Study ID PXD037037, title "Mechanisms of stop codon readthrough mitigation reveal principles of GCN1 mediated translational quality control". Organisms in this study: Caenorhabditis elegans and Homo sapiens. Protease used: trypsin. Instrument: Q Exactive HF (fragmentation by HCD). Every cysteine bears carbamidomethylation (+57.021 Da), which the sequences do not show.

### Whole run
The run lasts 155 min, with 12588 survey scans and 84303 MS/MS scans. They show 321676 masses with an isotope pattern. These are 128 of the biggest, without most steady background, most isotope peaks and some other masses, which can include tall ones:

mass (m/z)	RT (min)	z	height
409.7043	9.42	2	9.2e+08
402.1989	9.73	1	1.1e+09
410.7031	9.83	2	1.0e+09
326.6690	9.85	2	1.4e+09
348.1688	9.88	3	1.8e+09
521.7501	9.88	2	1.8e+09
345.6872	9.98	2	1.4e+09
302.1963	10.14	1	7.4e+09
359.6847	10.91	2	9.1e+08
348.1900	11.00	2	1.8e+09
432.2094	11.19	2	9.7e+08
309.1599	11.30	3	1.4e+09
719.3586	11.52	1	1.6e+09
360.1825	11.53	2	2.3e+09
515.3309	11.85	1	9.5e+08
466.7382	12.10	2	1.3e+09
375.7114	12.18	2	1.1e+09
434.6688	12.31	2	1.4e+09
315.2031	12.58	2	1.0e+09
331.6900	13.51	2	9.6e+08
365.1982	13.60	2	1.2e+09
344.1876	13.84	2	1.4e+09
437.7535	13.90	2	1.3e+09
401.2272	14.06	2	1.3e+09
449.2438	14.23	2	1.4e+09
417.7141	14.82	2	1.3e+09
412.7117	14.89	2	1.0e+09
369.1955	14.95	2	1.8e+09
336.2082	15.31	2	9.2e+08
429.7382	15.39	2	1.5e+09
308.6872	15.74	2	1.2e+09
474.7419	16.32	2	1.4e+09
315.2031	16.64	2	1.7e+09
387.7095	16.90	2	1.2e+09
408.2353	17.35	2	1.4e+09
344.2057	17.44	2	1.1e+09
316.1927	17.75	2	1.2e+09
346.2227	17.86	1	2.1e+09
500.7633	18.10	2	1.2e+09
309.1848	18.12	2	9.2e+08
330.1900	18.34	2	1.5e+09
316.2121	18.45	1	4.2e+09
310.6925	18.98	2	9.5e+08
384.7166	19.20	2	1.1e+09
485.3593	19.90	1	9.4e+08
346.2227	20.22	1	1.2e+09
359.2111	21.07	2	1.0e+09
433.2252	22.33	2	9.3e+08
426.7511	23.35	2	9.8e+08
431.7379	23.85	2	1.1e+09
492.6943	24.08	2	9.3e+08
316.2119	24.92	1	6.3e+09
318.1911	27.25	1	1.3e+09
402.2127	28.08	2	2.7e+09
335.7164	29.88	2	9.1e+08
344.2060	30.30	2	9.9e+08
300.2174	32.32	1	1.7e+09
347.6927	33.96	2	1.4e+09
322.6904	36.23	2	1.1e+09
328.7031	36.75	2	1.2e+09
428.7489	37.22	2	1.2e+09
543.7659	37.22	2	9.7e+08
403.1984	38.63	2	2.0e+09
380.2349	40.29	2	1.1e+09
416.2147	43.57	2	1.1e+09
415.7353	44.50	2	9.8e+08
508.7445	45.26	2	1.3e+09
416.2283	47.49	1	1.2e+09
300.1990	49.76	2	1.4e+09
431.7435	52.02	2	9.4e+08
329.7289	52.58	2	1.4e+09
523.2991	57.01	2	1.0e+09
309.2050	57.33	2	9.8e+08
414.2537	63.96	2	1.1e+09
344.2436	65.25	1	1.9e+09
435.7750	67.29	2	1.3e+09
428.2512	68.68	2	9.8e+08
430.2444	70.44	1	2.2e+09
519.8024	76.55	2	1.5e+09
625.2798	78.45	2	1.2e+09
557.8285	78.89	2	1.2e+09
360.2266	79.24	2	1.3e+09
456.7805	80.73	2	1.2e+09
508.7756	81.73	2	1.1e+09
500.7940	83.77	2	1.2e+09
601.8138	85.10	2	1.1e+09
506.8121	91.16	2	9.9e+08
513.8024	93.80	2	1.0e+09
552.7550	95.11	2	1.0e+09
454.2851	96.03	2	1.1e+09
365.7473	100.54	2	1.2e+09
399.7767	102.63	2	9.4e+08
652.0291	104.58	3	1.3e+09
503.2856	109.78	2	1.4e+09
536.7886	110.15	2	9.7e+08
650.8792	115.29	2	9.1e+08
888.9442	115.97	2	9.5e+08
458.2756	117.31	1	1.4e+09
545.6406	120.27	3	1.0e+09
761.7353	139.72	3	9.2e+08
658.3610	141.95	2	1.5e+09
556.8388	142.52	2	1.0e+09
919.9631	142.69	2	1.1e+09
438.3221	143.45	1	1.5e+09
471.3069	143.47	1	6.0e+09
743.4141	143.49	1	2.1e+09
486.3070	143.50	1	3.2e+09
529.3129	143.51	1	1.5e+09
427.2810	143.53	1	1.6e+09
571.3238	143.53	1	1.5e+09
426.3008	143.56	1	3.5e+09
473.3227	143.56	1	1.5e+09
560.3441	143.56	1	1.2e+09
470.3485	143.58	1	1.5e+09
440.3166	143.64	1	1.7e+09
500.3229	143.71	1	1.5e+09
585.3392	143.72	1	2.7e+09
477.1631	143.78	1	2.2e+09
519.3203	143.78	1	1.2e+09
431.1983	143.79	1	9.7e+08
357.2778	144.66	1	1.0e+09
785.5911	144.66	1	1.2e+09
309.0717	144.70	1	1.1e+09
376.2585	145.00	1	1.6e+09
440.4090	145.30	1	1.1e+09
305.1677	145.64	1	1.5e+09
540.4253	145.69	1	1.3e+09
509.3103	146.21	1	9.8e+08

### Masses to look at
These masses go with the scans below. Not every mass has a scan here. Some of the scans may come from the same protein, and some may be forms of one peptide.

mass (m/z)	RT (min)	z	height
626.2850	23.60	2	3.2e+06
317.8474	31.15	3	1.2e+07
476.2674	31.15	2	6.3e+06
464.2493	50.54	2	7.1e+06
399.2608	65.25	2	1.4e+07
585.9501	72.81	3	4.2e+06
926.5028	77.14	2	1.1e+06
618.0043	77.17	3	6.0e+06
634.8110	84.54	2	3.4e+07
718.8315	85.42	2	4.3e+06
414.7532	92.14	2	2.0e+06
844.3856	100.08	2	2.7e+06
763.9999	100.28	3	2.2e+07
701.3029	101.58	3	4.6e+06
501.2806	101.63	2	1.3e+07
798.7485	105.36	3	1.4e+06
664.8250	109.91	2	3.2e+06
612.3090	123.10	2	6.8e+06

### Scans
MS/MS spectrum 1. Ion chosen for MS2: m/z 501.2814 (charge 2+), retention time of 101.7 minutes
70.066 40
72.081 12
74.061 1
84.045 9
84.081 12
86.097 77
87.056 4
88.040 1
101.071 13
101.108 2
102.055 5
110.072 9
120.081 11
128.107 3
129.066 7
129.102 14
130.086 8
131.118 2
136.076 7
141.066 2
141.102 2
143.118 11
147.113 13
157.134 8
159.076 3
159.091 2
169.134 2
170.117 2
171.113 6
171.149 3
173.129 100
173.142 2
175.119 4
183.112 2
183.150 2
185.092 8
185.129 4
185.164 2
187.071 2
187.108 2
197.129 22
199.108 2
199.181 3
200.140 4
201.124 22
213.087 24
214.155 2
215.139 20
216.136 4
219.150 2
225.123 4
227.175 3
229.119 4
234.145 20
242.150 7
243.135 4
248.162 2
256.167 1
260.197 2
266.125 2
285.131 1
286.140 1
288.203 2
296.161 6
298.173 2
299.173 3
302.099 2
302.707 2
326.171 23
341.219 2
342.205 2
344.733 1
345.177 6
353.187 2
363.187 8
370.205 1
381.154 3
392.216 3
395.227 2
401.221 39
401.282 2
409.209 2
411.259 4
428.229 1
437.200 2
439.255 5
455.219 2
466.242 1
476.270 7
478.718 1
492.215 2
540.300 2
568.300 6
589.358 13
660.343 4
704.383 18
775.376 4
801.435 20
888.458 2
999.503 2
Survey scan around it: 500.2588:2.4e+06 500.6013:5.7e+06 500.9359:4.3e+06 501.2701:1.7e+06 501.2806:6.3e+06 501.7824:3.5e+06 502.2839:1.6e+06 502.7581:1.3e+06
Peak labels: 147.11 = y1 +K | 234.15 = y2 +S | 363.19 = y3 +E | 476.27 = y4 +L | 589.36 = y5 +L | 704.38 = y6 +D | 801.44 = y7 +P | 401.22 = y7^2 | 201.12 = b2 +SL | 298.17 = b3 +P | 129.10 = y1-18 | 130.09 = y1-17 | 216.14 = y2-18 | 345.18 = y3-18 | 392.22 = y7-18^2 | 183.11 = b2-18 | 173.13 = a2 | 185.09 = internal PD-28 | 199.18 = internal LL-28 | 213.09 = internal PD | 215.14 = internal LE-28 | 225.12 = internal LE-18 | 227.18 = internal LL | 229.12 = internal DL | 243.14 = internal LE | 326.17 = internal LPD | 342.21 = internal DLL | 439.26 = internal LPDL | 568.30 = internal PDLLE | 70.07 = Imm-P | 84.05 = Imm-E-18 | 84.08 = Imm-K-17 | 86.10 = Imm-L/I | 88.04 = Imm-D | 101.11 = Imm-K | 102.06 = Imm-E
Proposed sequence: SLPDLLESK
ID confidence: confident, 99%
From: Sec1 family domain-containing protein 1 (sly-1, Q20364)

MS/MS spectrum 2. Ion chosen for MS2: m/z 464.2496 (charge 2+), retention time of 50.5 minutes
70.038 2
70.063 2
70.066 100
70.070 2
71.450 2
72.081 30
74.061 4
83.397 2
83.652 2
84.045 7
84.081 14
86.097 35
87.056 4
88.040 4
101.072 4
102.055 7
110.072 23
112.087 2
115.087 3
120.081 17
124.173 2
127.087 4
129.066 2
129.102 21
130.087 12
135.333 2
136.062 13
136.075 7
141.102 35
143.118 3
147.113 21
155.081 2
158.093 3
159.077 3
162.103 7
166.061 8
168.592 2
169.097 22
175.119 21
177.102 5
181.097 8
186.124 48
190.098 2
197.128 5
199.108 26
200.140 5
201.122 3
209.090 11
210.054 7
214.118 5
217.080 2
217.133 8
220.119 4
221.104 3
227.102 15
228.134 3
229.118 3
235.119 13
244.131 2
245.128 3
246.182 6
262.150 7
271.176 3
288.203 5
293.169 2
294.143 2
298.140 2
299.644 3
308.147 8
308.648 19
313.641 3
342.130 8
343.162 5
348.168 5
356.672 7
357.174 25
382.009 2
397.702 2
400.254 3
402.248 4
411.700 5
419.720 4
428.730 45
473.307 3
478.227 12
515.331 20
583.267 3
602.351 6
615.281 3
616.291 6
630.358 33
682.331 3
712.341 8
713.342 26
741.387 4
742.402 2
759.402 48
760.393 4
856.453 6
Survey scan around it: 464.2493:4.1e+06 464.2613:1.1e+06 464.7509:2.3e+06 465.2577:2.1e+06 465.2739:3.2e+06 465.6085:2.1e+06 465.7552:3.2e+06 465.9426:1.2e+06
Peak labels: 175.12 = y1 +R | 288.20 = y2 +I | 402.25 = y3 +N | 515.33 = y4 +L | 630.36 = y5 +D | 759.40 = y6 +E | 856.45 = y7 +P | 428.73 = y7^2 | 169.10 = b2 +AP | 298.14 = b3 +E | 158.09 = y1-17 | 271.18 = y2-17 | 741.39 = y6-18 | 141.10 = a2 | 342.13 = internal PED | 343.16 = internal DLN | 70.07 = Imm-P | 84.05 = Imm-E-18 | 86.10 = Imm-L/I | 87.06 = Imm-N | 88.04 = Imm-D | 102.06 = Imm-E | 112.09 = Imm-R-17
Proposed sequence: APEDLNIR
ID confidence: confident, 99%
From: Integrin-linked protein kinase homolog pat-4 (pat-4, Q9TZC4)

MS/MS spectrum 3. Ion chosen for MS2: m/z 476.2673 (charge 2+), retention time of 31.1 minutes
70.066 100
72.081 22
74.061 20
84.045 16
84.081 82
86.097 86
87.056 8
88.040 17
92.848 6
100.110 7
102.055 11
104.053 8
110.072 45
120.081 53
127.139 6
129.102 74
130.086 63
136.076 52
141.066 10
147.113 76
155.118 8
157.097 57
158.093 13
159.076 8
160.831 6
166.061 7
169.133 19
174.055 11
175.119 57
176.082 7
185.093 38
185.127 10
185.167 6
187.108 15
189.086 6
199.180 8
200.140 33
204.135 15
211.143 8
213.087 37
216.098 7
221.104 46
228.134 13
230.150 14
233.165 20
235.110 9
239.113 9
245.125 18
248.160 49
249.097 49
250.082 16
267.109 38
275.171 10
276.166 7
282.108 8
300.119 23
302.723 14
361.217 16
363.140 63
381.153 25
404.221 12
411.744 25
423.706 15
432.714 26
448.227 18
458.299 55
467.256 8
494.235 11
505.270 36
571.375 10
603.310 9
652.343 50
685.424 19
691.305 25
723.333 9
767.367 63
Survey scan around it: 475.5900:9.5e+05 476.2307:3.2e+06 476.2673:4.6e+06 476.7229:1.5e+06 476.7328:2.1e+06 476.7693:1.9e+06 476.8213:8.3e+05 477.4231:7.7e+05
Peak labels: 147.11 = y1 +K | 248.16 = y2 +T | 458.30 = y4 +PL | 571.38 = y5 +L | 685.42 = y6 +N | 411.74 = y7^2 +H | 267.11 = b2 +EH | 381.15 = b3 +N | 494.24 = b4 +L | 129.10 = y1-18 | 130.09 = y1-17 | 230.15 = y2-18 | 249.10 = b2-18 | 363.14 = b3-18 | 102.06 = a1 | 239.11 = a2 | 467.26 = precursor-18^2 | 70.07 = Imm-P | 74.06 = Imm-T | 84.05 = Imm-E-18 | 84.08 = Imm-K-17 | 86.10 = Imm-L/I | 87.06 = Imm-N | 110.07 = Imm-H
Proposed sequence: EHNLPLTK
ID confidence: confident, 99%
From: Sec1 family domain-containing protein 1 (sly-1, Q20364)

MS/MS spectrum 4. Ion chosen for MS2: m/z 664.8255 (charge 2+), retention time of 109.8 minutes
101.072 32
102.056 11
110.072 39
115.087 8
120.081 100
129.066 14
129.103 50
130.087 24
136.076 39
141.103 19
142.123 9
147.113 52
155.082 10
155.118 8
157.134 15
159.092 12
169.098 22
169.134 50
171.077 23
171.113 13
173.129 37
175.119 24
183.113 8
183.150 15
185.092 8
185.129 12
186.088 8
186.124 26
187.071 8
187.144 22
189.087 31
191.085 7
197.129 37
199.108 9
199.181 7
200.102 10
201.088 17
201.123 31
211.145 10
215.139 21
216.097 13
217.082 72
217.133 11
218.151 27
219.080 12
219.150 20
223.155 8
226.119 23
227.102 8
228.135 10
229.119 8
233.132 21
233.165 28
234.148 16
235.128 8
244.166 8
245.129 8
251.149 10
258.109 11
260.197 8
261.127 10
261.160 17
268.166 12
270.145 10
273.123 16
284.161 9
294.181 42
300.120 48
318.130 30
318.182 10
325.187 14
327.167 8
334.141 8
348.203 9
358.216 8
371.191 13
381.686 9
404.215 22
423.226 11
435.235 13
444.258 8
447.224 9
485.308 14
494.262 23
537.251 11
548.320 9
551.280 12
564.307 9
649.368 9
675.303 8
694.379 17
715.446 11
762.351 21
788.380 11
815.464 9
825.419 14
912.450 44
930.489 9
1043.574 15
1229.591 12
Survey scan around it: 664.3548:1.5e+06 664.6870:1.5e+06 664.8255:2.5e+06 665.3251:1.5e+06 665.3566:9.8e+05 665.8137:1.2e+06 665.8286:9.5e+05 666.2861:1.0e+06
Peak labels: 147.11 = y1 +K | 294.18 = y2 +F | 423.23 = y3 +E | 494.26 = y4 +A | 694.38 = y6 +SI | 825.42 = y7 +M | 912.45 = y8 +S | 217.08 = b2 +TD | 318.13 = b3 +T | 129.10 = y1-18 | 130.09 = y1-17 | 300.12 = b3-18 | 189.09 = a2 | 102.06 = Imm-E | 120.08 = Imm-F
Proposed sequence: TDTVSMSIAEFK
ID confidence: confident, 99%
From: UDP-N-acetylglucosamine--dolichyl-phosphate N-acetylglucosaminephosphotransferase (algn-7, Q9U1Z2)

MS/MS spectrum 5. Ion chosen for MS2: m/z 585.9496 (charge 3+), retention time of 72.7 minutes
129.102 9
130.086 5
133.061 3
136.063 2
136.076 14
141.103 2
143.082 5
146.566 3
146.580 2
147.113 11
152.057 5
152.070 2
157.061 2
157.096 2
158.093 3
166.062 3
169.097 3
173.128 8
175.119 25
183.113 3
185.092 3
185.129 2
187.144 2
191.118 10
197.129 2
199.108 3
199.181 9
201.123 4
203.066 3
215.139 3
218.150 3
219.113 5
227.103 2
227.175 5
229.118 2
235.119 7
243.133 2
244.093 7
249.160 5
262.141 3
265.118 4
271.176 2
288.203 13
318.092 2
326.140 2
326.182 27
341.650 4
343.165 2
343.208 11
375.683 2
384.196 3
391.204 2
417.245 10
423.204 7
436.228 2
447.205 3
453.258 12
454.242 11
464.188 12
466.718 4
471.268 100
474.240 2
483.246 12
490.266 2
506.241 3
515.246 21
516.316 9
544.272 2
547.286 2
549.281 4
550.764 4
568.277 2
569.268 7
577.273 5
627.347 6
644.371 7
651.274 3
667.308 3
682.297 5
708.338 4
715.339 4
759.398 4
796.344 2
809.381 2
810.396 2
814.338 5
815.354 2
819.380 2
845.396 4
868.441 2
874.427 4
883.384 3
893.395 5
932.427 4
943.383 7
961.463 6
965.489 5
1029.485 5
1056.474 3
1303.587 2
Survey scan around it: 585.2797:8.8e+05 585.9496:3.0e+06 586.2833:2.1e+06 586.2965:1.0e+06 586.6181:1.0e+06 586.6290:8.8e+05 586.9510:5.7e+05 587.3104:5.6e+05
Peak labels: 175.12 = y1 +R | 288.20 = y2 +I | 417.25 = y3 +E | 516.32 = y4 +V | 644.37 = y5 +Q | 759.40 = y6 +D | 874.43 = y7 +D | 961.46 = y8 +S | 219.11 = b2 +FA | 682.30 = b6 | 341.65 = b6^2 | 158.09 = y1-17 | 271.18 = y2-17 | 627.35 = y5-17 | 191.12 = a2
Proposed sequence: FAPHNDISDDQVEIR
ID confidence: confident, 99%
From: IntraMembrane Protease (IMPAS) family (imp-1, Q564X0)

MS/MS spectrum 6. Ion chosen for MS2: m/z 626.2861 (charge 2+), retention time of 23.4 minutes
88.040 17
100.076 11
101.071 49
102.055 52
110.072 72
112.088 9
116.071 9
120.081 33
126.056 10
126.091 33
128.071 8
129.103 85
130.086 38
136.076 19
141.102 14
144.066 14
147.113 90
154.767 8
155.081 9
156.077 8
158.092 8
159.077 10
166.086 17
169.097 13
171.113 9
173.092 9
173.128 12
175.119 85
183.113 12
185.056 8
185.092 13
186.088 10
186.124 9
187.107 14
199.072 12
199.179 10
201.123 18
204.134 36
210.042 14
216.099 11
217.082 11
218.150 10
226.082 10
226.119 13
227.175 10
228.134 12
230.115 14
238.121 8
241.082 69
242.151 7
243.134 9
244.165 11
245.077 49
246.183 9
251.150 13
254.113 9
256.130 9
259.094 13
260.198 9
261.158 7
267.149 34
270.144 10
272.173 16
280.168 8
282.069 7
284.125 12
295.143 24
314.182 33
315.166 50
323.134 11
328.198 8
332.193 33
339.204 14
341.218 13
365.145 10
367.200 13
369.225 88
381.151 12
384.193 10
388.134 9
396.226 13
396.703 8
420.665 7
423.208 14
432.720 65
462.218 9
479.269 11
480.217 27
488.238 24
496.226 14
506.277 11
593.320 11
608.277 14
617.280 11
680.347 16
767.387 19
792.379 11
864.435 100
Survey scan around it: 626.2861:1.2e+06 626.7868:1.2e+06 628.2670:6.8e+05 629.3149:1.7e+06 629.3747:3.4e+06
Peak labels: 175.12 = y1 +R | 272.17 = y2 +P | 369.23 = y3 +P | 506.28 = y4 +H | 593.32 = y5 +S | 680.35 = y6 +S | 767.39 = y7 +S | 384.19 = y7^2 | 864.44 = y8 +P | 432.72 = y8^2 | 144.07 = b1 +[+42.0106]-T | 259.09 = b2 +D | 388.13 = b3 +E | 158.09 = y1-17 | 488.24 = y9-18^2 | 241.08 = b2-18 | 116.07 = a1 | 617.28 = precursor-18^2 | 88.04 = Imm-D | 102.06 = Imm-E | 110.07 = Imm-H | 112.09 = Imm-R-17
Proposed sequence: [+42.0106]-TDEPSSSHPPR
ID confidence: confident, 99%
From: Major facilitator superfamily (MFS) profile domain-containing protein (C06H5.6, G5EDA7)

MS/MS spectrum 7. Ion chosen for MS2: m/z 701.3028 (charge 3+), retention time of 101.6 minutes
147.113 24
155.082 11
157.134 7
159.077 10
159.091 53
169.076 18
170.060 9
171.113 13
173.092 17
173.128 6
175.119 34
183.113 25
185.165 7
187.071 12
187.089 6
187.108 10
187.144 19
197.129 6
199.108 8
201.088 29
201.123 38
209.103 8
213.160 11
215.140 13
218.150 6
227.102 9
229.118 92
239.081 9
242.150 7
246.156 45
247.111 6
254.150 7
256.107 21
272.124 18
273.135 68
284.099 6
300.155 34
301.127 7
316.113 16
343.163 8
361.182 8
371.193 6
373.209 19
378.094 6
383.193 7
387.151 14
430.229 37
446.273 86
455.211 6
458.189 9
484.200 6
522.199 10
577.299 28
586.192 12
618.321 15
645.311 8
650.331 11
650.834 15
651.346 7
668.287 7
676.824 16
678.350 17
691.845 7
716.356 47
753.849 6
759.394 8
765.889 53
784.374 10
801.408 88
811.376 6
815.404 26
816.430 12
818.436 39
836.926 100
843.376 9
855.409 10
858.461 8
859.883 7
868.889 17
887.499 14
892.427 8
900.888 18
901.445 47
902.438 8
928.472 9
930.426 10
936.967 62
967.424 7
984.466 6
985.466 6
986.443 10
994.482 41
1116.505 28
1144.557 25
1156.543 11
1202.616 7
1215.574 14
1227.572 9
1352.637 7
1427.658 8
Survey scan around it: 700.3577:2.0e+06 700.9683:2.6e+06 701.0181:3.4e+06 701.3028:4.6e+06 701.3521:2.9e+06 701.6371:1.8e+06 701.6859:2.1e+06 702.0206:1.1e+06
Peak labels: 147.11 = y1 +K | 373.21 = y3 +PE | 187.11 = y3^2 | 430.23 = y4 +G | 577.30 = y5 +F | 678.35 = y6 +T | 815.40 = y7 +H | 930.43 = y8 +D | 1116.51 = y9 +W | 1215.57 = y10 +V | 1352.64 = y11 +H | 676.82 = y11^2 | 843.38 = y14^2 +DM[+15.9949]A | 900.89 = y15^2 +D | 301.13 = b2 +NW | 811.38 = y14-64^2 | 868.89 = y15-64^2 | 284.10 = b2-17 | 273.14 = a2 | 378.09 = internal DDM[+15.9949] | 455.21 = internal M[+15.9949]AHV | 159.09 = Imm-W
Proposed sequence: NWDDM[+15.9949]AHVWDHTFGPEK at M+1
ID confidence: confident, 99%
From: Actin-related protein 2 (arx-2, P53489)

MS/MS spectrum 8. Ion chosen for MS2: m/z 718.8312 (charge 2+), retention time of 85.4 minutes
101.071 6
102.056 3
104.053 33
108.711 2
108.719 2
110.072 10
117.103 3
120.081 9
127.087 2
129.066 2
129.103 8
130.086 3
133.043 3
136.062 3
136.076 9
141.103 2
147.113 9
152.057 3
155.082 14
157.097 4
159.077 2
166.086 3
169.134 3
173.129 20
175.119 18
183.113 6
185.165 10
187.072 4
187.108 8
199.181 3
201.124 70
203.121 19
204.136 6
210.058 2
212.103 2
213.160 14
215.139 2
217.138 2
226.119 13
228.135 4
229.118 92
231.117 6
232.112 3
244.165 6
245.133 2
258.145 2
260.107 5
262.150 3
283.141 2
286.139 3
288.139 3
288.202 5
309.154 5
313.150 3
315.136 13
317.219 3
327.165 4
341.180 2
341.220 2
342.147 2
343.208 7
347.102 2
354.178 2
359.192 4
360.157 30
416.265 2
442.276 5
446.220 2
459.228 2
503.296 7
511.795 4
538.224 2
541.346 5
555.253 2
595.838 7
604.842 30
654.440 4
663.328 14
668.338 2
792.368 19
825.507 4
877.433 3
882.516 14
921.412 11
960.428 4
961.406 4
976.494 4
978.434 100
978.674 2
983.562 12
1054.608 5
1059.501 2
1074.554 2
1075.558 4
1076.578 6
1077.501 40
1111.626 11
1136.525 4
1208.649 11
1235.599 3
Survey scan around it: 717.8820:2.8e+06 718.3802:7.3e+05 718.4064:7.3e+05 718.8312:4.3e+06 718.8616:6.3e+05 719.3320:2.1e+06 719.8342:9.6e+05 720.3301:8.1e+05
Peak labels: 175.12 = y1 +R | 288.20 = y2 +L | 416.27 = y3 +Q | 503.30 = y4 +S | 663.33 = y5 +C | 792.37 = y6 +E | 921.41 = y7 +E | 978.43 = y8 +G | 1077.50 = y9 +V | 229.12 = b2 +DL | 360.16 = b3 +M | 459.23 = b4 +V | 960.43 = y8-18 | 961.41 = y8-17 | 342.15 = b3-18 | 201.12 = a2 | 129.10 = internal VG-28 | 157.10 = internal VG | 159.08 = internal GE-28 | 187.07 = internal GE | 203.12 = internal MV-28 | 217.14 = internal LM-28 | 231.12 = internal MV | 245.13 = internal LM | 286.14 = internal VGE | 288.14 = internal MVG | 101.07 = Imm-Q | 102.06 = Imm-E | 104.05 = Imm-M | 133.04 = Imm-C(cam)
Proposed sequence: DLMVGEECSQLR
ID confidence: confident, 99%
From: Actin-related protein 2 (arx-2, P53489)

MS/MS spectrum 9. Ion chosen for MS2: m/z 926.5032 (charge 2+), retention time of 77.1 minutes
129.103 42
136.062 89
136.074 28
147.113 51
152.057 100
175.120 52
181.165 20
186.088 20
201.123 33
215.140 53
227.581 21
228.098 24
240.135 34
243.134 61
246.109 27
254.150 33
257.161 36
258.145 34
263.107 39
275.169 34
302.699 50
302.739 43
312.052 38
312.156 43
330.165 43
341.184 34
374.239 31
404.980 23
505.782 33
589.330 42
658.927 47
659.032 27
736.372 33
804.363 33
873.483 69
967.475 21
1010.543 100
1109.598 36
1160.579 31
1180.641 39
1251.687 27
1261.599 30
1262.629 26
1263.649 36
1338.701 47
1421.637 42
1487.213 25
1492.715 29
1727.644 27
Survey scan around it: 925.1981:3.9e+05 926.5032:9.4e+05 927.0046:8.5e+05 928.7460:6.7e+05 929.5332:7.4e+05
Peak labels: 147.11 = y1 +K | 275.17 = y2 +Q | 374.24 = y3 +V | 589.33 = y5 +SQ | 873.48 = y9 | 1010.54 = y10 +H | 505.78 = y10^2 | 1109.60 = y11 +V | 1180.64 = y12 +A | 1251.69 = y13 +A | 1338.70 = y14 +S | 243.13 = b2 +LE | 330.17 = b3 +S | 1263.65 = b14 | 129.10 = y1-18 | 257.16 = y2-18 | 258.15 = y2-17 | 312.16 = b3-18 | 215.14 = a2 | 186.09 = internal GGA | 201.12 = internal SL
Proposed sequence: LESLASAAVHGGAVSQVQK
ID confidence: confident, 99%
From: Sec1 family domain-containing protein 1 (sly-1, Q20364)

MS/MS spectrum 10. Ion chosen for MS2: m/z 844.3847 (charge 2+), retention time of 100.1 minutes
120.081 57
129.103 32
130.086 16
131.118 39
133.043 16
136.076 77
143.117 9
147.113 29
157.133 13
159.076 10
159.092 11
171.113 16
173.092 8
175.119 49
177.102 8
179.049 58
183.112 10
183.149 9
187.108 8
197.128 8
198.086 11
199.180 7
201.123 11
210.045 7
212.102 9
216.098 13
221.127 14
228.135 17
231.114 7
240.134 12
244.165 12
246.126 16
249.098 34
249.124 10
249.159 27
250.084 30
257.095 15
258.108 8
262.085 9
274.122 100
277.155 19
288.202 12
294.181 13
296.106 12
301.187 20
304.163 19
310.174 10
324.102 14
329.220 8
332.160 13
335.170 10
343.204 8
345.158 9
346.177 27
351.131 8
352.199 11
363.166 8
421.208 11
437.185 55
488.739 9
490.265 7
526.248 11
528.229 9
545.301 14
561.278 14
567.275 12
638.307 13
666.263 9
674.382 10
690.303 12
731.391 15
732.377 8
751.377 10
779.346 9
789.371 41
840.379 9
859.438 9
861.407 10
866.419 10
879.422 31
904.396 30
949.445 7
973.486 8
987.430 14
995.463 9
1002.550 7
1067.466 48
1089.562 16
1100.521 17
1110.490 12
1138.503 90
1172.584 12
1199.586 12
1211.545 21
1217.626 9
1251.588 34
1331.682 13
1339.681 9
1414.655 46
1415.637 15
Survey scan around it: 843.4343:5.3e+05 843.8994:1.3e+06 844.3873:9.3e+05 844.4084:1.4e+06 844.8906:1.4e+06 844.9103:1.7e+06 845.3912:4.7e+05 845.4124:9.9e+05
Peak labels: 175.12 = y1 +R | 304.16 = y2 +E | 690.30 = y5 +EQE | 789.37 = y6 +V | 904.40 = y7 +D | 1067.47 = y8 +Y | 1138.50 = y9 +A | 1251.59 = y10 +I | 1414.66 = y11 +Y | 274.12 = b2 +LC | 437.19 = b3 +Y | 246.13 = a2 | 133.04 = Imm-C(cam) | 136.08 = Imm-Y
Proposed sequence: LCYIAYDVEQEER
ID confidence: confident, 99%
From: Actin-related protein 2 (arx-2, P53489)

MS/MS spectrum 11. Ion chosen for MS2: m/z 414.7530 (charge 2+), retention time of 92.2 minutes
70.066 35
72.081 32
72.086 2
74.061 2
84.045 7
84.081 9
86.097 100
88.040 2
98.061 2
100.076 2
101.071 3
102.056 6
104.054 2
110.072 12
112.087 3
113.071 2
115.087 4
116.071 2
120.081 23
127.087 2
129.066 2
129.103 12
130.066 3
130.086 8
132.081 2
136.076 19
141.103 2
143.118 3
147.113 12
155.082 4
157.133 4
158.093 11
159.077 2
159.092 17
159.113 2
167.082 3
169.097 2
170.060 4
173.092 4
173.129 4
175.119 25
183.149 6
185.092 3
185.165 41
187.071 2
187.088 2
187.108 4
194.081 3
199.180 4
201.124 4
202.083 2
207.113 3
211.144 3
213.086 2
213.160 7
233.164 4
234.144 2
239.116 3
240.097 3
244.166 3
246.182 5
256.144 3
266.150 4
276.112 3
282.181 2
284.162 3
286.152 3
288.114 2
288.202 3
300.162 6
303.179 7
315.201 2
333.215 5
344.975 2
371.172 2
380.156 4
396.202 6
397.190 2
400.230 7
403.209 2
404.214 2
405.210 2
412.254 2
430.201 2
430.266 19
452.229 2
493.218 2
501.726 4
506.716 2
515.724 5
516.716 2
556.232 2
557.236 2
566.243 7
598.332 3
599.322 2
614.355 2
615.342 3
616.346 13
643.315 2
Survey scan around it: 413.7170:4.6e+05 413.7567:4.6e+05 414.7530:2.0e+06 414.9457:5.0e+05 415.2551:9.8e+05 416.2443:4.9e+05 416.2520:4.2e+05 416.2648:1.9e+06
Peak labels: 147.11 = y1 +K | 246.18 = y2 +V | 333.22 = y3 +S | 430.27 = y4 +P | 616.35 = y5 +W | 213.16 = b2 +LV | 129.10 = y1-18 | 130.09 = y1-17 | 315.20 = y3-18 | 412.25 = y4-18 | 598.33 = y5-18 | 599.32 = y5-17 | 300.16 = y5-17^2 | 185.17 = a2 | 159.11 = internal SV-28 | 167.08 = internal PS-18 | 169.10 = internal SV-18 | 185.09 = internal PS | 187.11 = internal SV | 266.15 = internal PSV-18 | 284.16 = internal PSV | 371.17 = internal WPS | 70.07 = Imm-P | 72.08 = Imm-V | 84.08 = Imm-K-17 | 86.10 = Imm-L/I | 159.09 = Imm-W
Proposed sequence: LVWPSVK
ID confidence: confident, 98%
From: Probable DNA polymerase delta small subunit (F12F6.7, Q19366)

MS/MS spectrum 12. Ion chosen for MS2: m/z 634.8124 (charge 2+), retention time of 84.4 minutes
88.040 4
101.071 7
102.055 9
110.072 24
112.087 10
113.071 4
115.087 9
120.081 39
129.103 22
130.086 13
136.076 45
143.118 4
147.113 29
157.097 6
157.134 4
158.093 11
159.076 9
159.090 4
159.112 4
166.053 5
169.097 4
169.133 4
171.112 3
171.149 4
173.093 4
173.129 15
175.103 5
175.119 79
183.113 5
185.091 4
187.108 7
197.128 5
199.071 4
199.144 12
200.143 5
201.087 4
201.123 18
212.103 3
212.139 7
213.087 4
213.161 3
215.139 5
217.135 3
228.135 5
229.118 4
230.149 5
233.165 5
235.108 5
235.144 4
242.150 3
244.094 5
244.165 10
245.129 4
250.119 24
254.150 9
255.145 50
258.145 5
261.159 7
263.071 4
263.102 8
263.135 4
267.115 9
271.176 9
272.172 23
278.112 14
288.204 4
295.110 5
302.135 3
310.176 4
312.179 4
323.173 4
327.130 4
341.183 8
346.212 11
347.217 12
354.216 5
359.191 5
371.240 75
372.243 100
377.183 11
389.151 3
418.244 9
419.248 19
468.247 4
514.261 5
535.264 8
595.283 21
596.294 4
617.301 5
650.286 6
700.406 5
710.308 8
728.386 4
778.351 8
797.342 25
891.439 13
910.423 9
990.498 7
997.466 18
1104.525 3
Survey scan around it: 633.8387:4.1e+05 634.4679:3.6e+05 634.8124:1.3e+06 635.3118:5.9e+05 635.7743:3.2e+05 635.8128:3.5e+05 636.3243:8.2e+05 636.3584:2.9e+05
Peak labels: 175.12 = y1 +R | 595.28 = y5 | 710.31 = y6 +D | 797.34 = y7 +S | 910.42 = y8 +L | 997.47 = y9 +S | 159.08 = b2 +AS | 359.19 = b4 +LS | 158.09 = y1-17 | 254.15 = b3-18 | 341.18 = b4-18 | 244.17 = a3 | 88.04 = Imm-D | 102.06 = Imm-E | 112.09 = Imm-R-17 | 120.08 = Imm-F
Proposed sequence: ASLSLSDGSFER
ID confidence: fairly confident, 90%
From: Apoptosis-linked gene 2-interacting protein X 1 (alx-1, P34552)

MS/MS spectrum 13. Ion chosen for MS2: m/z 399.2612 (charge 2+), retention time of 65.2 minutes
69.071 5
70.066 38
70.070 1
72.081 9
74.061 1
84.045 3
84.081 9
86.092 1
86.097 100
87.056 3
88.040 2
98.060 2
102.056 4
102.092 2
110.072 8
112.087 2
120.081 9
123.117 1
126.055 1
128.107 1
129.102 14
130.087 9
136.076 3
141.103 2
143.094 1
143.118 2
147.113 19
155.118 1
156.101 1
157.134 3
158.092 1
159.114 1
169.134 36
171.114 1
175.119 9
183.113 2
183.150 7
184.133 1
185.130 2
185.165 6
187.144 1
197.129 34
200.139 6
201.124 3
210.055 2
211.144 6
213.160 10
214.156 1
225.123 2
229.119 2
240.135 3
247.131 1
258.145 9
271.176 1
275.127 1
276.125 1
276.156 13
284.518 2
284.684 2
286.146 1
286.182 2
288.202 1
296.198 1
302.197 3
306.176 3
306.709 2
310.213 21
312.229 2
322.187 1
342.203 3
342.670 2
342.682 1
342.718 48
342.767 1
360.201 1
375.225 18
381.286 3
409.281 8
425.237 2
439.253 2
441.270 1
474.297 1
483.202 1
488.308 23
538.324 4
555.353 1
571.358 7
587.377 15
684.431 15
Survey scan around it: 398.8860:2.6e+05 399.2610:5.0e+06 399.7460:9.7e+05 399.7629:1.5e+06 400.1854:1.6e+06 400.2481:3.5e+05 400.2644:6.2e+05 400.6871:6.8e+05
Peak labels: 147.11 = y1 +K | 276.16 = y2 +E | 375.23 = y3 +V | 488.31 = y4 +I | 587.38 = y5 +V | 684.43 = y6 +P | 342.72 = y6^2 | 211.14 = b2 +IP | 310.21 = b3 +V | 129.10 = y1-18 | 130.09 = y1-17 | 258.15 = y2-18 | 183.15 = a2 | 169.13 = internal PV-28 | 185.17 = internal VI-28 | 197.13 = internal PV | 201.12 = internal VE-28 | 213.16 = internal VI | 229.12 = internal VE | 312.23 = internal VIV | 342.20 = internal IVE | 409.28 = internal PVIV | 441.27 = internal VIVE | 538.32 = internal PVIVE | 70.07 = Imm-P | 72.08 = Imm-V | 84.05 = Imm-E-18 | 84.08 = Imm-K-17 | 86.10 = Imm-L/I | 102.06 = Imm-E
Proposed sequence: IPVIVEK
ID confidence: fairly confident, 90%
From: Protein lgg-1 (lgg-1, Q09490)

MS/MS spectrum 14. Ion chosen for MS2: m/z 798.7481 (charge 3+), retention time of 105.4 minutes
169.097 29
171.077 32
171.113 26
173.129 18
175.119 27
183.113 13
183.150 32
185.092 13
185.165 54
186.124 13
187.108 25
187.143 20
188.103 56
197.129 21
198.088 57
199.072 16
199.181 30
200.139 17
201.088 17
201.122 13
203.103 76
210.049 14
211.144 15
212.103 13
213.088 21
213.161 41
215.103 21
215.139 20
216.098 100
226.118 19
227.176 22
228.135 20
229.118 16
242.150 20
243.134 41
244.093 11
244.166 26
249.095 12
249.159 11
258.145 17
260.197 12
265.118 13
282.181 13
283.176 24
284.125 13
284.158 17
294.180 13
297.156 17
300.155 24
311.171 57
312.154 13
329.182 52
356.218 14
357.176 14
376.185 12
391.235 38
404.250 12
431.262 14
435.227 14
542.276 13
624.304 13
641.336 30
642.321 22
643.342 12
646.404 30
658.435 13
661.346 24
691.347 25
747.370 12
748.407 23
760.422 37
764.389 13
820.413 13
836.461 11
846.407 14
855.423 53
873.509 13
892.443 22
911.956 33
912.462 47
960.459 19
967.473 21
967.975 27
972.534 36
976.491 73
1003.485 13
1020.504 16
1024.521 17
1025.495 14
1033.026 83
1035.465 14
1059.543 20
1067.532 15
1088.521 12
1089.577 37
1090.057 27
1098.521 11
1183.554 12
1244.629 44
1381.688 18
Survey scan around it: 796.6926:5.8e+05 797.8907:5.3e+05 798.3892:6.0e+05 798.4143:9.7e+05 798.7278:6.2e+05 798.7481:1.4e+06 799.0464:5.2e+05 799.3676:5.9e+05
Peak labels: 294.18 = y2 +FK | 391.24 = y3 +P | 646.40 = y5 +RV | 972.53 = y8 +PND | 1059.54 = y9 +S | 1244.63 = y11 +GQ | 1381.69 = y12 +H | 691.35 = y12^2 | 855.42 = y15^2 +AQE | 911.96 = y16^2 +I | 976.49 = y17^2 +E | 1033.03 = y18^2 +L | 1089.58 = y19^2 +I | 216.10 = b2 +NT | 329.18 = b3 +I | 747.37 = y13-17^2 | 846.41 = y15-18^2 | 967.47 = y17-18^2 | 967.98 = y17-17^2 | 1024.52 = y18-17^2 | 198.09 = b2-18 | 199.07 = b2-17 | 311.17 = b3-18 | 312.15 = b3-17 | 188.10 = a2 | 356.22 = internal ILE | 912.46 = y16^2 13C
Proposed sequence: NTILEIAQEHGQSPNDRVPFK at M+1
ID confidence: confident, 99%
From: Integrin-linked protein kinase homolog pat-4 (pat-4, Q9TZC4)

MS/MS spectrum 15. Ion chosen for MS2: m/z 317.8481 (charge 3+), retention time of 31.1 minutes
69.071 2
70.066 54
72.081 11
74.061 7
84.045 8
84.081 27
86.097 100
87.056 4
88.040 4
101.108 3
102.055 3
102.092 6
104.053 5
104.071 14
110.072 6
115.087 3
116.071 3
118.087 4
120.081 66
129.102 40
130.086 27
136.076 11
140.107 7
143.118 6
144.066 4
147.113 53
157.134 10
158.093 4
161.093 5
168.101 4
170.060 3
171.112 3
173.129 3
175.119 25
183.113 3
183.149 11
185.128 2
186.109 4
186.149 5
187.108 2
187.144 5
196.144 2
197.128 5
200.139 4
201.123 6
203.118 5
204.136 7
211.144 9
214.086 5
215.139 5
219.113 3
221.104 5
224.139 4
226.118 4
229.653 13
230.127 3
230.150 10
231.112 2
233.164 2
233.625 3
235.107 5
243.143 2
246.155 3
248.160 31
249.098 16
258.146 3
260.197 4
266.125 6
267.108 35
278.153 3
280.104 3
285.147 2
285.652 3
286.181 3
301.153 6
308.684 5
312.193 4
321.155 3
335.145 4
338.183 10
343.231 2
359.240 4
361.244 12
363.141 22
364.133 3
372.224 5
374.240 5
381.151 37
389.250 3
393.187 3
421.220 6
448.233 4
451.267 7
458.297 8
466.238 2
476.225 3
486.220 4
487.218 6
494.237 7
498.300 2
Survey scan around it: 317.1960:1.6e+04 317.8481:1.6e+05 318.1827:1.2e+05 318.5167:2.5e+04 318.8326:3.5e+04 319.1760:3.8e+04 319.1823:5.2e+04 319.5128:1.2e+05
The same neutral mass as scan 3, in a different charge state and at about the same time. The peaks in common include that scan's b2, b3, b4, y1, y2 and y4.
Peak labels: 147.11 = y1 +K | 74.06 = y1^2 | 248.16 = y2 +T | 361.24 = y3 +L | 458.30 = y4 +P | 229.65 = y4^2 | 267.11 = b2 +EH | 381.15 = b3 +N | 494.24 = b4 +L | 129.10 = y1-18 | 130.09 = y1-17 | 230.15 = y2-18 | 116.07 = y2-17^2 | 343.23 = y3-18 | 249.10 = b2-18 | 363.14 = b3-18 | 476.23 = b4-18 | 102.06 = a1 | 466.24 = a4 | 183.15 = internal LP-28 | 187.14 = internal LT-28 | 197.13 = internal LT-18 | 211.14 = internal LP | 215.14 = internal LT | 312.19 = internal PLT | 70.07 = Imm-P | 84.05 = Imm-E-18 | 84.08 = Imm-K-17 | 86.10 = Imm-L/I | 87.06 = Imm-N | 101.11 = Imm-K | 110.07 = Imm-H
Proposed sequence: EHNLPLTK
ID confidence: confident, 99%
From: Sec1 family domain-containing protein 1 (sly-1, Q20364)

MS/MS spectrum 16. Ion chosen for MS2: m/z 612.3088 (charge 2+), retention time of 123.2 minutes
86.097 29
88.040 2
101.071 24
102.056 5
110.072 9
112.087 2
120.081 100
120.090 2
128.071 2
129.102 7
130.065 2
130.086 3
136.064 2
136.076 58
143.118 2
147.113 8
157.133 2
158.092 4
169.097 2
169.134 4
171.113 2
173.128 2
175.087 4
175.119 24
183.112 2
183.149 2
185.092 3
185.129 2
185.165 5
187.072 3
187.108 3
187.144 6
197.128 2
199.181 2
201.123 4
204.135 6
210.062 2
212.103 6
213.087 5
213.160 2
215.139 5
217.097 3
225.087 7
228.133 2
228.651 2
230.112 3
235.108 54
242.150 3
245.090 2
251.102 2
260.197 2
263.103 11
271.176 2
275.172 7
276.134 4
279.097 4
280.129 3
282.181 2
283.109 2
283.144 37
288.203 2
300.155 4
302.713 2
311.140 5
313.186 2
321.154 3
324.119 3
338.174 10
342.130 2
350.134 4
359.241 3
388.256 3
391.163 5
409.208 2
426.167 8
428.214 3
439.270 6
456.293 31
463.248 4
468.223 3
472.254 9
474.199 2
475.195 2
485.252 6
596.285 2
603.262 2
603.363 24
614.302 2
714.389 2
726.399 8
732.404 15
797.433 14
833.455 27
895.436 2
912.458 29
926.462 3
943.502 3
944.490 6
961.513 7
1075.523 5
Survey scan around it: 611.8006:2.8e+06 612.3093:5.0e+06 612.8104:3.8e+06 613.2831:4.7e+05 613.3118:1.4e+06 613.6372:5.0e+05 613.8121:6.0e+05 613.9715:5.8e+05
Peak labels: 175.12 = y1 +R | 288.20 = y2 +L | 359.24 = y3 +A | 456.29 = y4 +P | 603.36 = y5 +F | 732.40 = y6 +E | 833.46 = y7 +T | 961.51 = y8 +Q | 263.10 = b2 +DF | 391.16 = b3 +Q | 158.09 = y1-17 | 271.18 = y2-17 | 439.27 = y4-17 | 714.39 = y6-18 | 943.50 = y8-18 | 944.49 = y8-17 | 472.25 = y8-18^2 | 245.09 = b2-18 | 474.20 = b4-18 | 88.04 = a1 | 235.11 = a2 | 157.13 = internal AL-28 | 169.10 = internal PA | 185.13 = internal AL | 212.10 = internal QT-18 | 230.11 = internal QT | 276.13 = internal FQ | 282.18 = internal PAL | 86.10 = Imm-L/I | 101.07 = Imm-Q | 102.06 = Imm-E | 112.09 = Imm-R-17 | 120.08 = Imm-F
Proposed sequence: DFQTEFPALR
ID confidence: confident, 99%
From: Integrin-linked protein kinase homolog pat-4 (pat-4, Q9TZC4)

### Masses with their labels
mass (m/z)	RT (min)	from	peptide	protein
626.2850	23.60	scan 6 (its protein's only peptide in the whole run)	[+42.0106]-TDEPSSSHPPR	C06H5.6 (rests on one peptide)
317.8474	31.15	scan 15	EHNLPLTK	sly-1
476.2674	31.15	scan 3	EHNLPLTK	sly-1
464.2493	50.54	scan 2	APEDLNIR	pat-4
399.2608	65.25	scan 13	IPVIVEK	lgg-1
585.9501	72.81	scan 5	FAPHNDISDDQVEIR	imp-1
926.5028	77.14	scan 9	LESLASAAVHGGAVSQVQK	sly-1
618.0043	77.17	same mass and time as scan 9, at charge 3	LESLASAAVHGGAVSQVQK	sly-1
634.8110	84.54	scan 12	ASLSLSDGSFER	alx-1
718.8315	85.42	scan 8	DLMVGEECSQLR	arx-2
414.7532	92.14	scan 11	LVWPSVK	F12F6.7
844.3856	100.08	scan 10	LCYIAYDVEQEER	arx-2
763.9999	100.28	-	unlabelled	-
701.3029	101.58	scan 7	NWDDM[+15.9949]AHVWDHTFGPEK at M+1	arx-2
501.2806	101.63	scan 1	SLPDLLESK	sly-1
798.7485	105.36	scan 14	NTILEIAQEHGQSPNDRVPFK at M+1	pat-4
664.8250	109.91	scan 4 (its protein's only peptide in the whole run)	TDTVSMSIAEFK	algn-7 (rests on one peptide)
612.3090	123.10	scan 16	DFQTEFPALR	pat-4

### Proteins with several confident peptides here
- Scans 1, 3, 9 and 15: 3 peptides of Sec1 family domain-containing protein 1 (sly-1, Q20364). These scans cover residues 120-138, 376-384 and 533-540 of its 675 residues.
- Scans 2, 14 and 16: 3 peptides of Integrin-linked protein kinase homolog pat-4 (pat-4, Q9TZC4). These scans cover residues 163-183, 251-260 and 379-386 of its 466 residues.
- Scans 7, 8 and 10: 3 peptides of Actin-related protein 2 (arx-2, P53489). These scans cover residues 54-65, 81-97 and 220-232 of its 395 residues.